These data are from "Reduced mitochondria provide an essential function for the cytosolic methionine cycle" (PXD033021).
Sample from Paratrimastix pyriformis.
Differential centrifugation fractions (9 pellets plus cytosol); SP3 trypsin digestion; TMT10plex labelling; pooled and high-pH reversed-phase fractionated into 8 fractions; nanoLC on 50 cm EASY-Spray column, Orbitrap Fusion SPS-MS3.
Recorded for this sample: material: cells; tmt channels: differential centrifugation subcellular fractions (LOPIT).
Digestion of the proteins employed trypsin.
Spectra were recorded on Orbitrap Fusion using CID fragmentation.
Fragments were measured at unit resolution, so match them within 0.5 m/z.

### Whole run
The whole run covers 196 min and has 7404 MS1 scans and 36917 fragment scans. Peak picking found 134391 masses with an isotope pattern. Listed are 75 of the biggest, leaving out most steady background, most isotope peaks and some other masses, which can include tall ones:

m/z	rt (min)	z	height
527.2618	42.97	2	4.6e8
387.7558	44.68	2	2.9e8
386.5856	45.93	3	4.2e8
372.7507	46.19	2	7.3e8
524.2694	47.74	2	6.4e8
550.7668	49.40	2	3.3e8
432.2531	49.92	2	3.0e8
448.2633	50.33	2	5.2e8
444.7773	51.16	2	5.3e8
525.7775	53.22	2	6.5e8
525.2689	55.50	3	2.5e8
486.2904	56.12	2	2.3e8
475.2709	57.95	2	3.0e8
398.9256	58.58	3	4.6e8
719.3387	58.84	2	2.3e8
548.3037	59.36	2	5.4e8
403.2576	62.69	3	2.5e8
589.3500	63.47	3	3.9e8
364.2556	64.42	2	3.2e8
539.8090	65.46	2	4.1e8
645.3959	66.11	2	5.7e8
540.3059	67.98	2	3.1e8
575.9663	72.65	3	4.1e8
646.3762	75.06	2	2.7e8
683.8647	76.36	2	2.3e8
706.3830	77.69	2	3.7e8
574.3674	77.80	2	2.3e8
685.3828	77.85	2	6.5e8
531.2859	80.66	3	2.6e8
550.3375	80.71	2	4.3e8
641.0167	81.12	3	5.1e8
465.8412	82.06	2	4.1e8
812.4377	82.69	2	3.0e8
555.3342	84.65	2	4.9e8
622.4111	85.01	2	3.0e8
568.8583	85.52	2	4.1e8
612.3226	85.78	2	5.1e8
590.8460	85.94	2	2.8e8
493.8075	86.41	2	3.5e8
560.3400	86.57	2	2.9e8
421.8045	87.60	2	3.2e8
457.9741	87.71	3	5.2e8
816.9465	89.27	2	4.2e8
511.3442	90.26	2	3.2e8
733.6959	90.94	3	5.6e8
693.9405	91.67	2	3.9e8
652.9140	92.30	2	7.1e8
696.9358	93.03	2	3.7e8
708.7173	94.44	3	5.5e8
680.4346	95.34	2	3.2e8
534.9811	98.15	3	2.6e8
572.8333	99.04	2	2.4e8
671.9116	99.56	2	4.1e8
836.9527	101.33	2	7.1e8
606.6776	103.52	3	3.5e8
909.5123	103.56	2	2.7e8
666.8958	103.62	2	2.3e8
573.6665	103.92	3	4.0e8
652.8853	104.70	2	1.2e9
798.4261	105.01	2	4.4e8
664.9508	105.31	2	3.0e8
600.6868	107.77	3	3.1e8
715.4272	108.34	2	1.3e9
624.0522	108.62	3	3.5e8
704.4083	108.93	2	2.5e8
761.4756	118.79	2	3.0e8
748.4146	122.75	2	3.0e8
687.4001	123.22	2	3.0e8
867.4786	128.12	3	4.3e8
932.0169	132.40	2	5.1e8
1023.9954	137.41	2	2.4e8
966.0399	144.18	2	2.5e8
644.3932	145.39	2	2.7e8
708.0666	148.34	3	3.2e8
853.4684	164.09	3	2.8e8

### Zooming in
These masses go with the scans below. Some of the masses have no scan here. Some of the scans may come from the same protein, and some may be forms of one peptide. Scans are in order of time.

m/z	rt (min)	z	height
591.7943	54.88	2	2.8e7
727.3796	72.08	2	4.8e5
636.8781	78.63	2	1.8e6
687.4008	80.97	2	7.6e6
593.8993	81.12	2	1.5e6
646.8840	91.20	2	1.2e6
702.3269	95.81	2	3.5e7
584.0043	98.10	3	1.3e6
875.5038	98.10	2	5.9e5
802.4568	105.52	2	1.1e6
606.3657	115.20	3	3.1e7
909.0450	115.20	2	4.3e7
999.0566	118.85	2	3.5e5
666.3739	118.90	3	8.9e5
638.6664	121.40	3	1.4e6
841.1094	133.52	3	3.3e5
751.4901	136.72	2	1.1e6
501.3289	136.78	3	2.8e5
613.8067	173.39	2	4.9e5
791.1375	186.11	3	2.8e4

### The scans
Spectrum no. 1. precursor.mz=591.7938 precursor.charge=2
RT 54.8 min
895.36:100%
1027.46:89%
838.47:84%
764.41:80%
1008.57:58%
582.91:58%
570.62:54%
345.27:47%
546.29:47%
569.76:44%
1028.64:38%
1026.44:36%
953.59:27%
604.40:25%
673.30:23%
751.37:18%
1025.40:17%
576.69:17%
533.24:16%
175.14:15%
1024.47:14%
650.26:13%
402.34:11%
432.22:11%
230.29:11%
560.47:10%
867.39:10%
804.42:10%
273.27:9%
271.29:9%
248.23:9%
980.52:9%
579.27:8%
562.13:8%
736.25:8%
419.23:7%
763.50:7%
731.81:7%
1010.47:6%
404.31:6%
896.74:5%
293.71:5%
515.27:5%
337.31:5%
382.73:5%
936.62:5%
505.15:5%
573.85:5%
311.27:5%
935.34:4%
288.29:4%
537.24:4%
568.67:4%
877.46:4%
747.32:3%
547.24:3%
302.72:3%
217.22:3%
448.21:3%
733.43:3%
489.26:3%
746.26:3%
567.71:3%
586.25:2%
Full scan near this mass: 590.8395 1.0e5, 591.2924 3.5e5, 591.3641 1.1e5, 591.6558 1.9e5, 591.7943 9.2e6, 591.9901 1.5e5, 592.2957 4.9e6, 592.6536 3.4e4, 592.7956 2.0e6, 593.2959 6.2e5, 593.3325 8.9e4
Interpretation: (tmt)-DSTAC(cam)MIR
ID confidence: 99%
Runners-up: none in contention
Explained peaks:
y(1)	175.14
y(2)	288.29
y(3)	419.23
y(4)	579.27
y(5)	650.26
y(6)	751.37
y(7)	838.47
b(1)	345.27
b(2)	432.22
b(3)	533.24
b(4)	604.40
b(5)	764.41
b(6)	895.36
b(7)	1008.57
y(2)-NH3	271.29
y(6)-H2O	733.43
b(3)-H2O	515.27
b(4)-H2O	586.25
b(5)-H2O	746.26
b(6)-H2O	877.46
a(2)	404.31
a(6)	867.39
a(7)	980.52
precursor-H2O^2	582.91

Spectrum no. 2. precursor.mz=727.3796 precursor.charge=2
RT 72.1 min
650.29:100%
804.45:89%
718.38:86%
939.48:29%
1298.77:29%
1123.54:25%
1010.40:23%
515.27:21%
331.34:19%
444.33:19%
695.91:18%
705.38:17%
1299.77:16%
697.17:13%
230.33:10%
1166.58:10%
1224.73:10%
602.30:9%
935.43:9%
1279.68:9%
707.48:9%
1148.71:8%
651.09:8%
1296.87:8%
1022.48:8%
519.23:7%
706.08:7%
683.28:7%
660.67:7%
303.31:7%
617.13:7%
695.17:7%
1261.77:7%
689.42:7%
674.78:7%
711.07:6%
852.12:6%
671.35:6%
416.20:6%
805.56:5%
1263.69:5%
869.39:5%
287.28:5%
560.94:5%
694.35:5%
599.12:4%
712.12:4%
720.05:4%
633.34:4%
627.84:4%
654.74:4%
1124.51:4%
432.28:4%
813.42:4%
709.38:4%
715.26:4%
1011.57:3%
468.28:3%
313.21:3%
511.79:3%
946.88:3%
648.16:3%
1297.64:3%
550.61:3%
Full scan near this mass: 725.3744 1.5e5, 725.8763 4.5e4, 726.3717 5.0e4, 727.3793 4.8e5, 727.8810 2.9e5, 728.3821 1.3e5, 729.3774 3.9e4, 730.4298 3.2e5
Interpretation: (tmt)-TLASSDMSGSIR
ID confidence: 99%
Runners-up: none in contention
Explained peaks:
y(4)	432.28
y(5)	519.23
y(6)	650.29
y(9)	939.48
y(10)	1010.40
y(11)	1123.54
b(1)	331.34
b(2)	444.33
b(3)	515.27
b(4)	602.30
b(5)	689.42
b(6)	804.45
b(7)	935.43
b(8)	1022.48
b(10)	1166.58
b(11)	1279.68
y(6)-NH3	633.34
b(5)-H2O	671.35
b(11)-H2O	1261.77
a(1)	303.31
precursor-H2O^2	718.38
y(6) 13C	651.09
b(6) 13C	805.56
y(10) 13C	1011.57
y(11) 13C	1124.51

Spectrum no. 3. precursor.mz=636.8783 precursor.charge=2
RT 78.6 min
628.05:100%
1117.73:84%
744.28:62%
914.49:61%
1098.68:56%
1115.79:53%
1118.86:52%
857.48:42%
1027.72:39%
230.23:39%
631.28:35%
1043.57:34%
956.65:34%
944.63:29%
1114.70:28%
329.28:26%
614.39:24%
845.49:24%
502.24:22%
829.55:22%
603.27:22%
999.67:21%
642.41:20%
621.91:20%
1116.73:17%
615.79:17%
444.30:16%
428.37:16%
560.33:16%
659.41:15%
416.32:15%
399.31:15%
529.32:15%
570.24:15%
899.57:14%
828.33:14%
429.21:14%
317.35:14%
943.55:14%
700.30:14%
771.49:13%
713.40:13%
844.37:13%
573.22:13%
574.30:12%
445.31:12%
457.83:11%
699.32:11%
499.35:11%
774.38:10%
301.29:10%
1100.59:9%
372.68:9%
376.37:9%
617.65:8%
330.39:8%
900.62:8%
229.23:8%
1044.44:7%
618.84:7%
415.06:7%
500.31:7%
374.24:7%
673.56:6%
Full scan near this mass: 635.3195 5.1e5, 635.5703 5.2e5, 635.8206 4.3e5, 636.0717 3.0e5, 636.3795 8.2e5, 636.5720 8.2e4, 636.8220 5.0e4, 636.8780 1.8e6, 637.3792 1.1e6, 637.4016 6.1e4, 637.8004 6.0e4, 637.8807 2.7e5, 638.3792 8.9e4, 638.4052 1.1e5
Interpretation: (tmt)-SGQEIIGIAR
ID confidence: 99%
Runners-up: none in contention
Explained peaks:
y(4)	416.32
y(5)	529.32
y(6)	642.41
y(7)	771.49
y(8)	899.57
y(9)	956.65
b(2)	374.24
b(3)	502.24
b(4)	631.28
b(5)	744.28
b(6)	857.48
b(7)	914.49
b(8)	1027.72
b(9)	1098.68
y(2)-NH3	229.23
a(4)	603.27
precursor-H2O^2	628.05
y(8) 13C	900.62

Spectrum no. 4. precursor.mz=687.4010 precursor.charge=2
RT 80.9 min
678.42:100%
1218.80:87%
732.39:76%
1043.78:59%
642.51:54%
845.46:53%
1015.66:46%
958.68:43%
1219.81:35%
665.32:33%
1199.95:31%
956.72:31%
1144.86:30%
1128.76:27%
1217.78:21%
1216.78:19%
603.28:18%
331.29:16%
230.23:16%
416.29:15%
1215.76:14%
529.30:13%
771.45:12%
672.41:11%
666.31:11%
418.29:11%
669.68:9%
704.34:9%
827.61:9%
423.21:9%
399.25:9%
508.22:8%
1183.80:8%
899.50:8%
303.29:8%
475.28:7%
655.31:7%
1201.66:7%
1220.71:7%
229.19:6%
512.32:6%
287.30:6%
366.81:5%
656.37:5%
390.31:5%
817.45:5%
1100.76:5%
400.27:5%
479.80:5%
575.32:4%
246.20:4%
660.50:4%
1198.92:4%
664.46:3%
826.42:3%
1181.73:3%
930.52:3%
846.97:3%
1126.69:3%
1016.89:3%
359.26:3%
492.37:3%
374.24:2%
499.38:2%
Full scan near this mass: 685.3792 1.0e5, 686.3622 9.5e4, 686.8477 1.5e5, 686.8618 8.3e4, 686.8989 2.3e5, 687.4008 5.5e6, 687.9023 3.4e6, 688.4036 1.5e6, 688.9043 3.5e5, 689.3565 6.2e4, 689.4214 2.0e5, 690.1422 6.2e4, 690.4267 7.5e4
Against scan 3, this peptide measures about 101.05 Da heavier. Recurring here: scan 3's y(4), y(5), y(6), y(7), y(8) and y(9). Shifted by that mass: that scan's b(2) to 475.28 (b(3) here), b(3) to 603.28 (b(4) here), b(4) to 732.39 (b(5) here), b(5) to 845.46 (b(6) here), b(6) to 958.68 (b(7) here).
Interpretation: (tmt)-TSGQEIIGIAR
ID confidence: 99%
Runners-up: none in contention
Explained peaks:
y(2)	246.20
y(3)	359.26
y(4)	416.29
y(5)	529.30
y(6)	642.51
y(7)	771.45
y(8)	899.50
y(9)	956.72
y(10)	1043.78
b(1)	331.29
b(2)	418.29
b(3)	475.28
b(4)	603.28
b(5)	732.39
b(6)	845.46
b(7)	958.68
b(8)	1015.66
b(9)	1128.76
b(10)	1199.95
y(2)-NH3	229.19
y(4)-NH3	399.25
y(5)-NH3	512.32
b(6)-H2O	827.61
b(10)-H2O	1181.73
a(1)	303.29
a(2)	390.31
a(4)	575.32
a(6)	817.45
a(7)	930.52
a(9)	1100.76
precursor-H2O^2	678.42

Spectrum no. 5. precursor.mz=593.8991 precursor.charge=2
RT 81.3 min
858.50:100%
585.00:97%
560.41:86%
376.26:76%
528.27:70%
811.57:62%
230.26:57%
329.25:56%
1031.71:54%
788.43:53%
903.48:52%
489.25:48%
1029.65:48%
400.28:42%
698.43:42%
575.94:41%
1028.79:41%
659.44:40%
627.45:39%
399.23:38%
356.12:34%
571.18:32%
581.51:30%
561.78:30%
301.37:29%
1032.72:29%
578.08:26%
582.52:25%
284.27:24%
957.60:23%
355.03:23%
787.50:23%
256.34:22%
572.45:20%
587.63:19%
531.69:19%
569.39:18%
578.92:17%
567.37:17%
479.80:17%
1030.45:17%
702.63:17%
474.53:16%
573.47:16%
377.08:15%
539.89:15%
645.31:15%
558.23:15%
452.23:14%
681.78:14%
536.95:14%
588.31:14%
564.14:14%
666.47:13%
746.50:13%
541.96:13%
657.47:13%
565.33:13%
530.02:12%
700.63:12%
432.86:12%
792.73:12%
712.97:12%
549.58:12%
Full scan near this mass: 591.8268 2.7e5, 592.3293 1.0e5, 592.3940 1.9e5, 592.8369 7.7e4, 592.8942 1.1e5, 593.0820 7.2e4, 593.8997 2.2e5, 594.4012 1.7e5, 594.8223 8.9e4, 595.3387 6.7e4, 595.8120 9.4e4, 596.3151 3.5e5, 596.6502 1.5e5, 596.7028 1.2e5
Interpretation: (tmt)-VAQVALK(tmt)
ID confidence: 95%
Runners-up: none in contention
Explained peaks:
y(1)	376.26
y(2)	489.25
y(3)	560.41
y(4)	659.44
y(5)	787.50
y(6)	858.50
b(1)	329.25
b(2)	400.28
b(3)	528.27
b(4)	627.45
b(5)	698.43
b(6)	811.57
precursor-H2O^2	585.00
y(1) 13C	377.08

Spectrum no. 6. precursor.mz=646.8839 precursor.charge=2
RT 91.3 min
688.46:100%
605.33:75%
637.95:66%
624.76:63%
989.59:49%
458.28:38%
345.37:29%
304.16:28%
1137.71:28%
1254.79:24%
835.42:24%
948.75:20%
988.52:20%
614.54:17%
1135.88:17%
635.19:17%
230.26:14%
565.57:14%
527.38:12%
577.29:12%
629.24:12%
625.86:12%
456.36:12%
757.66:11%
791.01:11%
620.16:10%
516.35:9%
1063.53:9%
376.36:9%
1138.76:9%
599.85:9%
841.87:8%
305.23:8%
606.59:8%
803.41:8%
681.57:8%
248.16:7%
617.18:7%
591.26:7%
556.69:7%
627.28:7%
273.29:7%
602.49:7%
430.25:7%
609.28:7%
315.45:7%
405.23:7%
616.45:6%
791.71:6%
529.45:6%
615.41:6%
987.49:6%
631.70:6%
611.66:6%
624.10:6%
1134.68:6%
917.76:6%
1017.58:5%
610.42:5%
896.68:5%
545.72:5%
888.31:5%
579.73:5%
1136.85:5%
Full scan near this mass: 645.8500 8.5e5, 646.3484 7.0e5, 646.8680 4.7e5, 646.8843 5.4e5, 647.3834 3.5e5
Interpretation: (tmt)-DLFPTNK(tmt)
ID confidence: 99%
Runners-up: none in contention
Explained peaks:
y(1)	376.36
y(3)	591.26
y(4)	688.46
y(5)	835.42
y(6)	948.75
b(1)	345.37
b(2)	458.28
b(3)	605.33
b(5)	803.41
a(2)	430.25
a(3)	577.29
precursor-H2O^2	637.95

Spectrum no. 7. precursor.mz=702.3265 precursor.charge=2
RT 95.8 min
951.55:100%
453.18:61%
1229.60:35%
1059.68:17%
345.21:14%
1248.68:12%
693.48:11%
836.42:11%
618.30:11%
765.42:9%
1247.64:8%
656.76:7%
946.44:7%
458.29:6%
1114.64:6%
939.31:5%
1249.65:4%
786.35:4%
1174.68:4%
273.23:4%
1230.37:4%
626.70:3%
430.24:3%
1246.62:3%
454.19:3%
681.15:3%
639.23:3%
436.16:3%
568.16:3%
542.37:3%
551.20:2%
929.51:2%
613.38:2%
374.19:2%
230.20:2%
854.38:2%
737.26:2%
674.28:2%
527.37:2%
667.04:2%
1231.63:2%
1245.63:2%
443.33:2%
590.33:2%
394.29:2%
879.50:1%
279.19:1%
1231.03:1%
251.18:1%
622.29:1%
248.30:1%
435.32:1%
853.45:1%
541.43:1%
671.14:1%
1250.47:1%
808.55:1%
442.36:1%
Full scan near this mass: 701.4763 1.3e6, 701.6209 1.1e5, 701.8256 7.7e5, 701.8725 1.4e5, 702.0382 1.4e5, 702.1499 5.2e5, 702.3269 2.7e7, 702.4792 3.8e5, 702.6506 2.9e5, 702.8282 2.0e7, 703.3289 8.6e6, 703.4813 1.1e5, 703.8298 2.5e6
Interpretation: (tmt)-DLC(cam)FADYDR
ID confidence: 99%
Runners-up: none in contention
Explained peaks:
y(3)	453.18
y(4)	568.16
y(5)	639.23
y(6)	786.35
y(7)	946.44
y(8)	1059.68
b(1)	345.21
b(2)	458.29
b(3)	618.30
b(4)	765.42
b(5)	836.42
b(6)	951.55
b(7)	1114.64
b(8)	1229.60
y(2)-NH3	273.23
y(3)-NH3	436.16
y(4)-NH3	551.20
y(7)-NH3	929.51
a(2)	430.24
precursor-H2O^2	693.48
y(3) 13C	454.19

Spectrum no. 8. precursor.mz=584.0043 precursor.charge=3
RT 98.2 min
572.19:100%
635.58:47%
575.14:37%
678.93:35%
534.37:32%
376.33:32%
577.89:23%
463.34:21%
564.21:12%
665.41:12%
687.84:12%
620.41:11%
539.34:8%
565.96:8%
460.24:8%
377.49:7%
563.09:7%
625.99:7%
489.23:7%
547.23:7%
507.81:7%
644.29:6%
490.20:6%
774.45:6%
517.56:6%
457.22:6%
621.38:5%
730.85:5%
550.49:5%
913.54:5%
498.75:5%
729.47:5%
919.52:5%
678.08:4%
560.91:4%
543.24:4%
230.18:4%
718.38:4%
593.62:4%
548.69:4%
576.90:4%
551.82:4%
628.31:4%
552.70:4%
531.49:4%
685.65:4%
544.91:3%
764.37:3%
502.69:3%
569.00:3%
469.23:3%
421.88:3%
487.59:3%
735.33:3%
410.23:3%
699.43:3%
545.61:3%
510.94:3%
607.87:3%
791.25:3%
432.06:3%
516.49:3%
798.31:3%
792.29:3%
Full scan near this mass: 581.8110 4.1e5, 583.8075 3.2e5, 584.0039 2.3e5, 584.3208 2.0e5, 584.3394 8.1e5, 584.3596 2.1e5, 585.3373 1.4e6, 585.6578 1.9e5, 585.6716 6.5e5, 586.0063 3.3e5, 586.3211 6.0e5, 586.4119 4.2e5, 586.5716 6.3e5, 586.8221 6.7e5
Interpretation: (tmt)-ELQELATATTSK(tmt)
ID confidence: 85%
Runners-up: none in contention
Explained peaks:
y(1)	376.33
y(2)	463.34
y(3)	564.21
y(4)	665.41
b(4)	729.47
b(6)	913.54
b(11)^2	687.84
b(8)-H2O^2	534.37
b(10)-H2O^2	635.58
b(11)-H2O^2	678.93
a(3)	572.19
y(1) 13C	377.49

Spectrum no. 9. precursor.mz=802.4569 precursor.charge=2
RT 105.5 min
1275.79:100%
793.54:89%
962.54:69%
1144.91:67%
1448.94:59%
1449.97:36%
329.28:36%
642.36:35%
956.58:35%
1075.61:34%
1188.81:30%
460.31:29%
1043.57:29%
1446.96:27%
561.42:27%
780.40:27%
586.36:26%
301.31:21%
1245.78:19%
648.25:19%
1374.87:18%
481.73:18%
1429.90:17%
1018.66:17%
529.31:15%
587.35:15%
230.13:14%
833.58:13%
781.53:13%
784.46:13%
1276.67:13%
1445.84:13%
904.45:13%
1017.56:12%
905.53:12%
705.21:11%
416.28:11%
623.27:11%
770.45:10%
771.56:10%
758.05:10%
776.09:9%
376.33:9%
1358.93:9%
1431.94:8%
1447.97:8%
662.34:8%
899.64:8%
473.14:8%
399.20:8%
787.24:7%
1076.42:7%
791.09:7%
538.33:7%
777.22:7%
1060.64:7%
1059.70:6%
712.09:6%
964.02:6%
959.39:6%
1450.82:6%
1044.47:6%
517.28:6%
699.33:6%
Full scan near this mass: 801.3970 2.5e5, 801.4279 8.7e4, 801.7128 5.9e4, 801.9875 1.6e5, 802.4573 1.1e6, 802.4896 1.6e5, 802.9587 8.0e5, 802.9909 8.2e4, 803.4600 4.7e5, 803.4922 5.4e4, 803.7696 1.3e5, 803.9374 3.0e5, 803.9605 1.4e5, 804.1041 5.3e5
Relative to scan 4, the neutral mass is about 230.11 Da heavier. Shared peaks include that scan's y(4), y(5), y(6), y(8), y(9) and y(10). Shifted by that mass: scan 4's b(1) to 561.42 (b(3) here), b(2) to 648.25 (b(4) here), b(3) to 705.21 (b(5) here), b(4) to 833.58 (b(6) here), b(5) to 962.54 (b(7) here).
Interpretation: (tmt)-VMTSGQEIIGIAR
ID confidence: 99%
Runners-up: none in contention
Explained peaks:
y(4)	416.28
y(5)	529.31
y(6)	642.36
y(8)	899.64
y(9)	956.58
y(10)	1043.57
y(11)	1144.91
y(12)	1275.79
b(1)	329.28
b(2)	460.31
b(3)	561.42
b(4)	648.25
b(5)	705.21
b(6)	833.58
b(7)	962.54
b(8)	1075.61
b(9)	1188.81
b(10)	1245.78
b(11)	1358.93
b(12)	1429.90
y(4)-NH3	399.20
a(1)	301.31
precursor-H2O^2	793.54
y(10) 13C	1044.47
b(8) 13C	1076.42
y(12) 13C	1276.67

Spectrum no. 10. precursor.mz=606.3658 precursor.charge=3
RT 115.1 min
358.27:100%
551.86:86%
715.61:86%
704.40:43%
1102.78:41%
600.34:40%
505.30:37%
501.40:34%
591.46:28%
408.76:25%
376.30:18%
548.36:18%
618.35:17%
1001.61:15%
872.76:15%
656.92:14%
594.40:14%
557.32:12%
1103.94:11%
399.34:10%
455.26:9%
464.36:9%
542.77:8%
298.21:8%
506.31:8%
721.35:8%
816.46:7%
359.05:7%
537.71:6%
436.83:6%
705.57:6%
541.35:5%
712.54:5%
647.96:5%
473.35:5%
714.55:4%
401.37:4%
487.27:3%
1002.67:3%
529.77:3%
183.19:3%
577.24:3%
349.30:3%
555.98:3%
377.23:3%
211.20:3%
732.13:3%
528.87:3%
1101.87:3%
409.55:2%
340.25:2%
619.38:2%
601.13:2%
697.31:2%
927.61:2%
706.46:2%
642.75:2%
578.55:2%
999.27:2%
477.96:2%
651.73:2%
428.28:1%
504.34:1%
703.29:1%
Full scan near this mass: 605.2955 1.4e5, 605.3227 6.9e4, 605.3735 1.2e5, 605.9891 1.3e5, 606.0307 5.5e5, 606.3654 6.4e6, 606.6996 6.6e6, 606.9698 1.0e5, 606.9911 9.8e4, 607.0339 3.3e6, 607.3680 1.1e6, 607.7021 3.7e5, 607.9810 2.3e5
Interpretation: (tmt)-VVLYPAETPIEK(tmt)
ID confidence: 99%
Runners-up: none in contention
Explained peaks:
y(1)	376.30
y(2)	505.30
y(3)	618.35
y(4)	715.61
y(5)	816.46
y(5)^2	408.76
y(6)^2	473.35
y(8)^2	557.32
b(3)	541.35
b(4)	704.40
b(6)	872.76
b(6)^2	436.83
b(7)	1001.61
b(7)^2	501.40
b(8)	1102.78
b(8)^2	551.86
b(10)^2	656.92
b(11)^2	721.35
y(2)-H2O	487.27
y(6)-H2O^2	464.36
y(8)-H2O^2	548.36
b(8)-H2O^2	542.77
b(9)-H2O^2	591.46
b(10)-H2O^2	647.96
b(11)-H2O^2	712.54
y(1)-H2O or y(4)^2	358.27
y(1) 13C	377.23
y(2) 13C	506.31
y(3) 13C	619.38
b(4) 13C	705.57
b(7) 13C	1002.67
b(8) 13C	1103.94

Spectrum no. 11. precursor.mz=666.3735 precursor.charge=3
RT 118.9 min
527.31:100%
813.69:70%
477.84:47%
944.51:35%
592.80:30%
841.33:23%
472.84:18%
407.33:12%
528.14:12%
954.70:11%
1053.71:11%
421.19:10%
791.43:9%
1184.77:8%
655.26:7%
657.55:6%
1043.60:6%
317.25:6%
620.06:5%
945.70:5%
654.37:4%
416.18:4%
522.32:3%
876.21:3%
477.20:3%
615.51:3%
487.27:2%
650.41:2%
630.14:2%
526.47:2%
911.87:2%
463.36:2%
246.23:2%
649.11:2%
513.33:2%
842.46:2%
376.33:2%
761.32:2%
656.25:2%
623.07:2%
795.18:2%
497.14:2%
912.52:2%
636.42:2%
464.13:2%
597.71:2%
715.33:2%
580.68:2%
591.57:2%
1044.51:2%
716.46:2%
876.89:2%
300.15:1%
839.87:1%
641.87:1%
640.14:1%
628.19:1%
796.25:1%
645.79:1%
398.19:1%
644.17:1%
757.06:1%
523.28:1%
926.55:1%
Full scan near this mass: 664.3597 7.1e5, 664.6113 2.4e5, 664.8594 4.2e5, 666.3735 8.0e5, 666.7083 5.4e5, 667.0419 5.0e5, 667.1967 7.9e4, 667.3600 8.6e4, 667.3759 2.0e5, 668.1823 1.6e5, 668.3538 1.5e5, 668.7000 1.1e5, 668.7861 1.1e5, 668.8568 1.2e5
Interpretation: (tmt)-ASGPIGELVMPTQAVAAR
ID confidence: 99%
Runners-up: none in contention
Explained peaks:
y(2)	246.23
y(3)	317.25
y(4)	416.18
y(5)	487.27
y(6)	615.51
y(8)	813.69
y(8)^2	407.33
y(9)	944.51
y(9)^2	472.84
y(10)	1043.60
y(10)^2	522.32
b(5)	655.26
b(7)^2	421.19
b(8)	954.70
b(8)^2	477.84
b(9)	1053.71
b(9)^2	527.31
b(10)	1184.77
b(10)^2	592.80
b(14)^2	791.43
y(10)-H2O^2	513.33
b(15)^2 or b(7)	841.33
b(5) 13C	656.25
y(9) 13C	945.70
y(10) 13C	1044.51

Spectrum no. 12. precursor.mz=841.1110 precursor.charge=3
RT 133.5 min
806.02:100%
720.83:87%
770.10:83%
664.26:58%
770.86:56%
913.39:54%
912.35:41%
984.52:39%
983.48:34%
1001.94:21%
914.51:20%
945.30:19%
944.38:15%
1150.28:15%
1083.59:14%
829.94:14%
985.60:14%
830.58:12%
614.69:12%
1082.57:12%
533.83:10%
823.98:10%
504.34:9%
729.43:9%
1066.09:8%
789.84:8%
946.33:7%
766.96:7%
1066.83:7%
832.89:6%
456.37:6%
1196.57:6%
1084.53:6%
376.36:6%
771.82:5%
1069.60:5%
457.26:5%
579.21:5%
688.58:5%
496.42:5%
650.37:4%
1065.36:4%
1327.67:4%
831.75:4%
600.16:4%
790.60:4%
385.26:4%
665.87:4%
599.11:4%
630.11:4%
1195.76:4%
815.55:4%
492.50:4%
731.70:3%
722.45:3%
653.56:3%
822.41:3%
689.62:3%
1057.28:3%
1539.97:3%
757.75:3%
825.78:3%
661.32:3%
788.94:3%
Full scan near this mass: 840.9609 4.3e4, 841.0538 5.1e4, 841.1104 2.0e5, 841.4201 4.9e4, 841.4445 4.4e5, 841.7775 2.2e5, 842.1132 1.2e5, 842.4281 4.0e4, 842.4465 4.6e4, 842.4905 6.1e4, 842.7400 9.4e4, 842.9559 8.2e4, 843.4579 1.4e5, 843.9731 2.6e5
Interpretation: (tmt)-VATQWEPEGVLVAPDEDAPLR
ID confidence: 90%
Runners-up: none in contention
Explained peaks:
y(3)	385.26
y(4)	456.37
y(8)	912.35
y(9)	983.48
y(10)	1082.57
y(11)	1195.76
b(6)	944.38
b(10)^2	664.26
b(11)^2	720.83
b(12)^2	770.10
y(18)-H2O^2	1001.94

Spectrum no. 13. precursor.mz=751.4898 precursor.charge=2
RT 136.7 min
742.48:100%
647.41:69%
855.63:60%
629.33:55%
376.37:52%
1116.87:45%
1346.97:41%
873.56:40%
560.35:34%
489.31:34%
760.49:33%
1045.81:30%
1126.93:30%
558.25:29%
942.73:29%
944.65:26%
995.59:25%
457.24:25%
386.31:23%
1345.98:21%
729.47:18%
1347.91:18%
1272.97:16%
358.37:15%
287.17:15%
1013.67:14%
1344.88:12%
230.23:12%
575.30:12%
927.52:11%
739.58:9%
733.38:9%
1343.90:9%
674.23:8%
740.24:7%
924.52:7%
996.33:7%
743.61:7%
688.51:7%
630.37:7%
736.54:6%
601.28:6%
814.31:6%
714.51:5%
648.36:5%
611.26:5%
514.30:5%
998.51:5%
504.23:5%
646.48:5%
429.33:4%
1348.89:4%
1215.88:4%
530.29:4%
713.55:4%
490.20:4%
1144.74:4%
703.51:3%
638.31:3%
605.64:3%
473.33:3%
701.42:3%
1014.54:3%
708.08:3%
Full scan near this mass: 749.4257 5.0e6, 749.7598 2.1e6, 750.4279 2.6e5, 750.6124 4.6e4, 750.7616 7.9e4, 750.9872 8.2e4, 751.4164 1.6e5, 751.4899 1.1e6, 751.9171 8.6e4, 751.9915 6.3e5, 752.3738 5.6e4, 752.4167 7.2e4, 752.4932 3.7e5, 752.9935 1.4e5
Interpretation: (tmt)-GVATALLSALK(tmt)
ID confidence: 99%
Runners-up: none in contention
Explained peaks:
y(1)	376.37
y(2)	489.31
y(3)	560.35
y(4)	647.41
y(5)	760.49
y(6)	873.56
y(7)	944.65
y(8)	1045.81
y(9)	1116.87
y(10)	1215.88
b(1)	287.17
b(2)	386.31
b(3)	457.24
b(4)	558.25
b(5)	629.33
b(7)	855.63
b(8)	942.73
b(9)	1013.67
b(10)	1126.93
y(7)-NH3	927.52
b(5)-H2O	611.26
b(8)-H2O	924.52
b(9)-H2O	995.59
a(3)	429.33
a(4)	530.29
a(6)	714.51
a(2) or y(1)-H2O	358.37
y(2) 13C	490.20
y(4) 13C	648.36
b(9) 13C	1014.54

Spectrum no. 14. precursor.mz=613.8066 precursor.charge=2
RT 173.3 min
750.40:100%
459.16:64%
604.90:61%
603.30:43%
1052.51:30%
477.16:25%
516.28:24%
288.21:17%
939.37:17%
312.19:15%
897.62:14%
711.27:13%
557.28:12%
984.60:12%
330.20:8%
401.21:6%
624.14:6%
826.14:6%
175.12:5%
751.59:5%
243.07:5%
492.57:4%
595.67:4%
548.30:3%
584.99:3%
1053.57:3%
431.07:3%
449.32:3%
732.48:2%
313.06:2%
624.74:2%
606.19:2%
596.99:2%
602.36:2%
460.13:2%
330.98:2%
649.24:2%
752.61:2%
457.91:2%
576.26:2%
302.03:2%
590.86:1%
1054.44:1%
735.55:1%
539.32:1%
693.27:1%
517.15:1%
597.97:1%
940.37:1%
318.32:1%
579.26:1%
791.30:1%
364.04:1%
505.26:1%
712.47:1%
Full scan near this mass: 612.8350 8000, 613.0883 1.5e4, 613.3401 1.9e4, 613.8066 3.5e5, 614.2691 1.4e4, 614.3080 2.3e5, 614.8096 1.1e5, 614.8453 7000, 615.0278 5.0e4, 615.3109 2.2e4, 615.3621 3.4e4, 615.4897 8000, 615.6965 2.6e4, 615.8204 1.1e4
Interpretation: (ac)-AESFFSDLLR
ID confidence: 99%
Runners-up: none in contention
Explained peaks:
y(1)	175.12
y(2)	288.21
y(3)	401.21
y(4)	516.28
y(5)	603.30
y(6)	750.40
y(7)	897.62
y(8)	984.60
y(9)^2	557.28
b(2)	243.07
b(3)	330.20
b(4)	477.16
b(5)	624.14
b(6)	711.27
b(8)	939.37
b(9)	1052.51
y(6)-H2O	732.48
y(9)-H2O^2	548.30
b(3)-H2O	312.19
b(4)-H2O	459.16
precursor-H2O^2	604.90
b(4)-H2O 13C	460.13
y(4) 13C	517.15
y(6) 13C	751.59
b(8) 13C	940.37
b(9) 13C	1053.57

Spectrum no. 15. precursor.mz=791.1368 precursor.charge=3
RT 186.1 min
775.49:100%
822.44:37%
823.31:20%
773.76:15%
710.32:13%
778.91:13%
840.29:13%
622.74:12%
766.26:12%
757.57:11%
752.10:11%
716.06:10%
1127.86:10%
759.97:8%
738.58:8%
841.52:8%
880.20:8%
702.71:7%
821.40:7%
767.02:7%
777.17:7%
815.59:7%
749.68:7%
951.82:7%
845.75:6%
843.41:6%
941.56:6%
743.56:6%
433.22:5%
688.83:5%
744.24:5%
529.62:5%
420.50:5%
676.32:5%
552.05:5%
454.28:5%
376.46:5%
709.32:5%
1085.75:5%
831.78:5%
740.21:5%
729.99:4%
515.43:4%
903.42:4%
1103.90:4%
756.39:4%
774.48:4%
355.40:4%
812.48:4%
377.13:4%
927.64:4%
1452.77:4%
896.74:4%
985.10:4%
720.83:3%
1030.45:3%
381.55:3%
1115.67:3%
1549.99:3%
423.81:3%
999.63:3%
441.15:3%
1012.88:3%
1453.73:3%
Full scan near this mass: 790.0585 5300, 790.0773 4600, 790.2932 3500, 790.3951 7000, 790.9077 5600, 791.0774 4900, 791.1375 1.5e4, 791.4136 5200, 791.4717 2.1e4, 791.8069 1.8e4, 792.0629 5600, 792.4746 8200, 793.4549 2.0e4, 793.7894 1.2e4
Interpretation: (tmt)-VLPAVLPPDLWTPLLGDAVR
ID confidence: 90%
Runners-up: none in contention
Explained peaks:
y(8)	840.29
y(9)	941.56
y(13)	1452.77
y(14)^2	775.49
y(15)^2	831.78
b(5)	709.32
b(6)	822.44
b(10)^2	622.74
b(11)^2	716.06
b(12)-H2O^2	757.57
b(12)^2 or y(14)-H2O^2	766.26
b(6) 13C	823.31
y(13) 13C	1453.73

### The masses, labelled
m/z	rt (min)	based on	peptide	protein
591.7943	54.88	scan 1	(tmt)-DSTAC(cam)MIR	Acetyl-CoA synthetase (A0ABQ8UIG0)
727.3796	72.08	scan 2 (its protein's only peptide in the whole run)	(tmt)-TLASSDMSGSIR	Transcription initiation factor TFIID subunit 5 (A0ABQ8UMF0) (rests on one peptide)
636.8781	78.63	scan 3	(tmt)-SGQEIIGIAR	Acetyl-CoA synthetase (A0ABQ8UIG0)
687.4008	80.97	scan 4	(tmt)-TSGQEIIGIAR	Acetyl-CoA synthetase (A0ABQ8UIG0)
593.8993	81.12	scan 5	(tmt)-VAQVALK(tmt)	Vacuolar protein sorting-associated protein 13 (A0ABQ8UMH0)
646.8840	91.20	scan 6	(tmt)-DLFPTNK(tmt)	FYVE-type domain-containing protein (A0ABQ8UFA3)
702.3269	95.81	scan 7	(tmt)-DLC(cam)FADYDR	Acetyl-CoA synthetase (A0ABQ8UIG0)
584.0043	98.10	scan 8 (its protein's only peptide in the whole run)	(tmt)-ELQELATATTSK(tmt)	Sperm microtubule inner protein 1 C-terminal domain-containing protein (A0ABQ8UL44) (rests on one peptide)
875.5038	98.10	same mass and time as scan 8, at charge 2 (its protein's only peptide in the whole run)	(tmt)-ELQELATATTSK(tmt)	Sperm microtubule inner protein 1 C-terminal domain-containing protein (A0ABQ8UL44) (rests on one peptide)
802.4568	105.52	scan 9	(tmt)-VMTSGQEIIGIAR	Acetyl-CoA synthetase (A0ABQ8UIG0)
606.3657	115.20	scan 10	(tmt)-VVLYPAETPIEK(tmt)	Acetyl-CoA synthetase (A0ABQ8UIG0)
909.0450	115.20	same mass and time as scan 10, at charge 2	(tmt)-VVLYPAETPIEK(tmt)	Acetyl-CoA synthetase (A0ABQ8UIG0)
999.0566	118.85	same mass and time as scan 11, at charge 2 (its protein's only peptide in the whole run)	(tmt)-ASGPIGELVMPTQAVAAR	Uncharacterized protein (A0ABQ8UVW0) (rests on one peptide)
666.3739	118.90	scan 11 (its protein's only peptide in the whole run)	(tmt)-ASGPIGELVMPTQAVAAR	Uncharacterized protein (A0ABQ8UVW0) (rests on one peptide)
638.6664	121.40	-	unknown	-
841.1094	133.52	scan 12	(tmt)-VATQWEPEGVLVAPDEDAPLR	Vacuolar protein sorting-associated protein 13 (A0ABQ8UMH0)
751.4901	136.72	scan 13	(tmt)-GVATALLSALK(tmt)	Acetyl-CoA synthetase (A0ABQ8UIG0)
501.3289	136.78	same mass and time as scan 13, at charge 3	(tmt)-GVATALLSALK(tmt)	Acetyl-CoA synthetase (A0ABQ8UIG0)
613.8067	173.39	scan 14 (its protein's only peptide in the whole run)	(ac)-AESFFSDLLR	Terminal uridylyltransferase (A0ABQ8UF26) (rests on one peptide)
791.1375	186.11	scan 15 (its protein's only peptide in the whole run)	(tmt)-VLPAVLPPDLWTPLLGDAVR	Vps54-like protein (A0ABQ8UBM0) (rests on one peptide)

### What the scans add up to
- Scans 1, 3, 4, 7, 9, 10 and 13: 7 peptides of Acetyl-CoA synthetase (PAPYR_6378, A0ABQ8UIG0). These scans cover residues 704-715, 736-743, 783-791, 796-808 and 833-843 of its 901 residues.
- Scans 5 and 12: 2 peptides of Vacuolar protein sorting-associated protein 13 (PAPYR_3397, A0ABQ8UMH0). These scans cover residues 459-479 and 2036-2042 of its 2118 residues.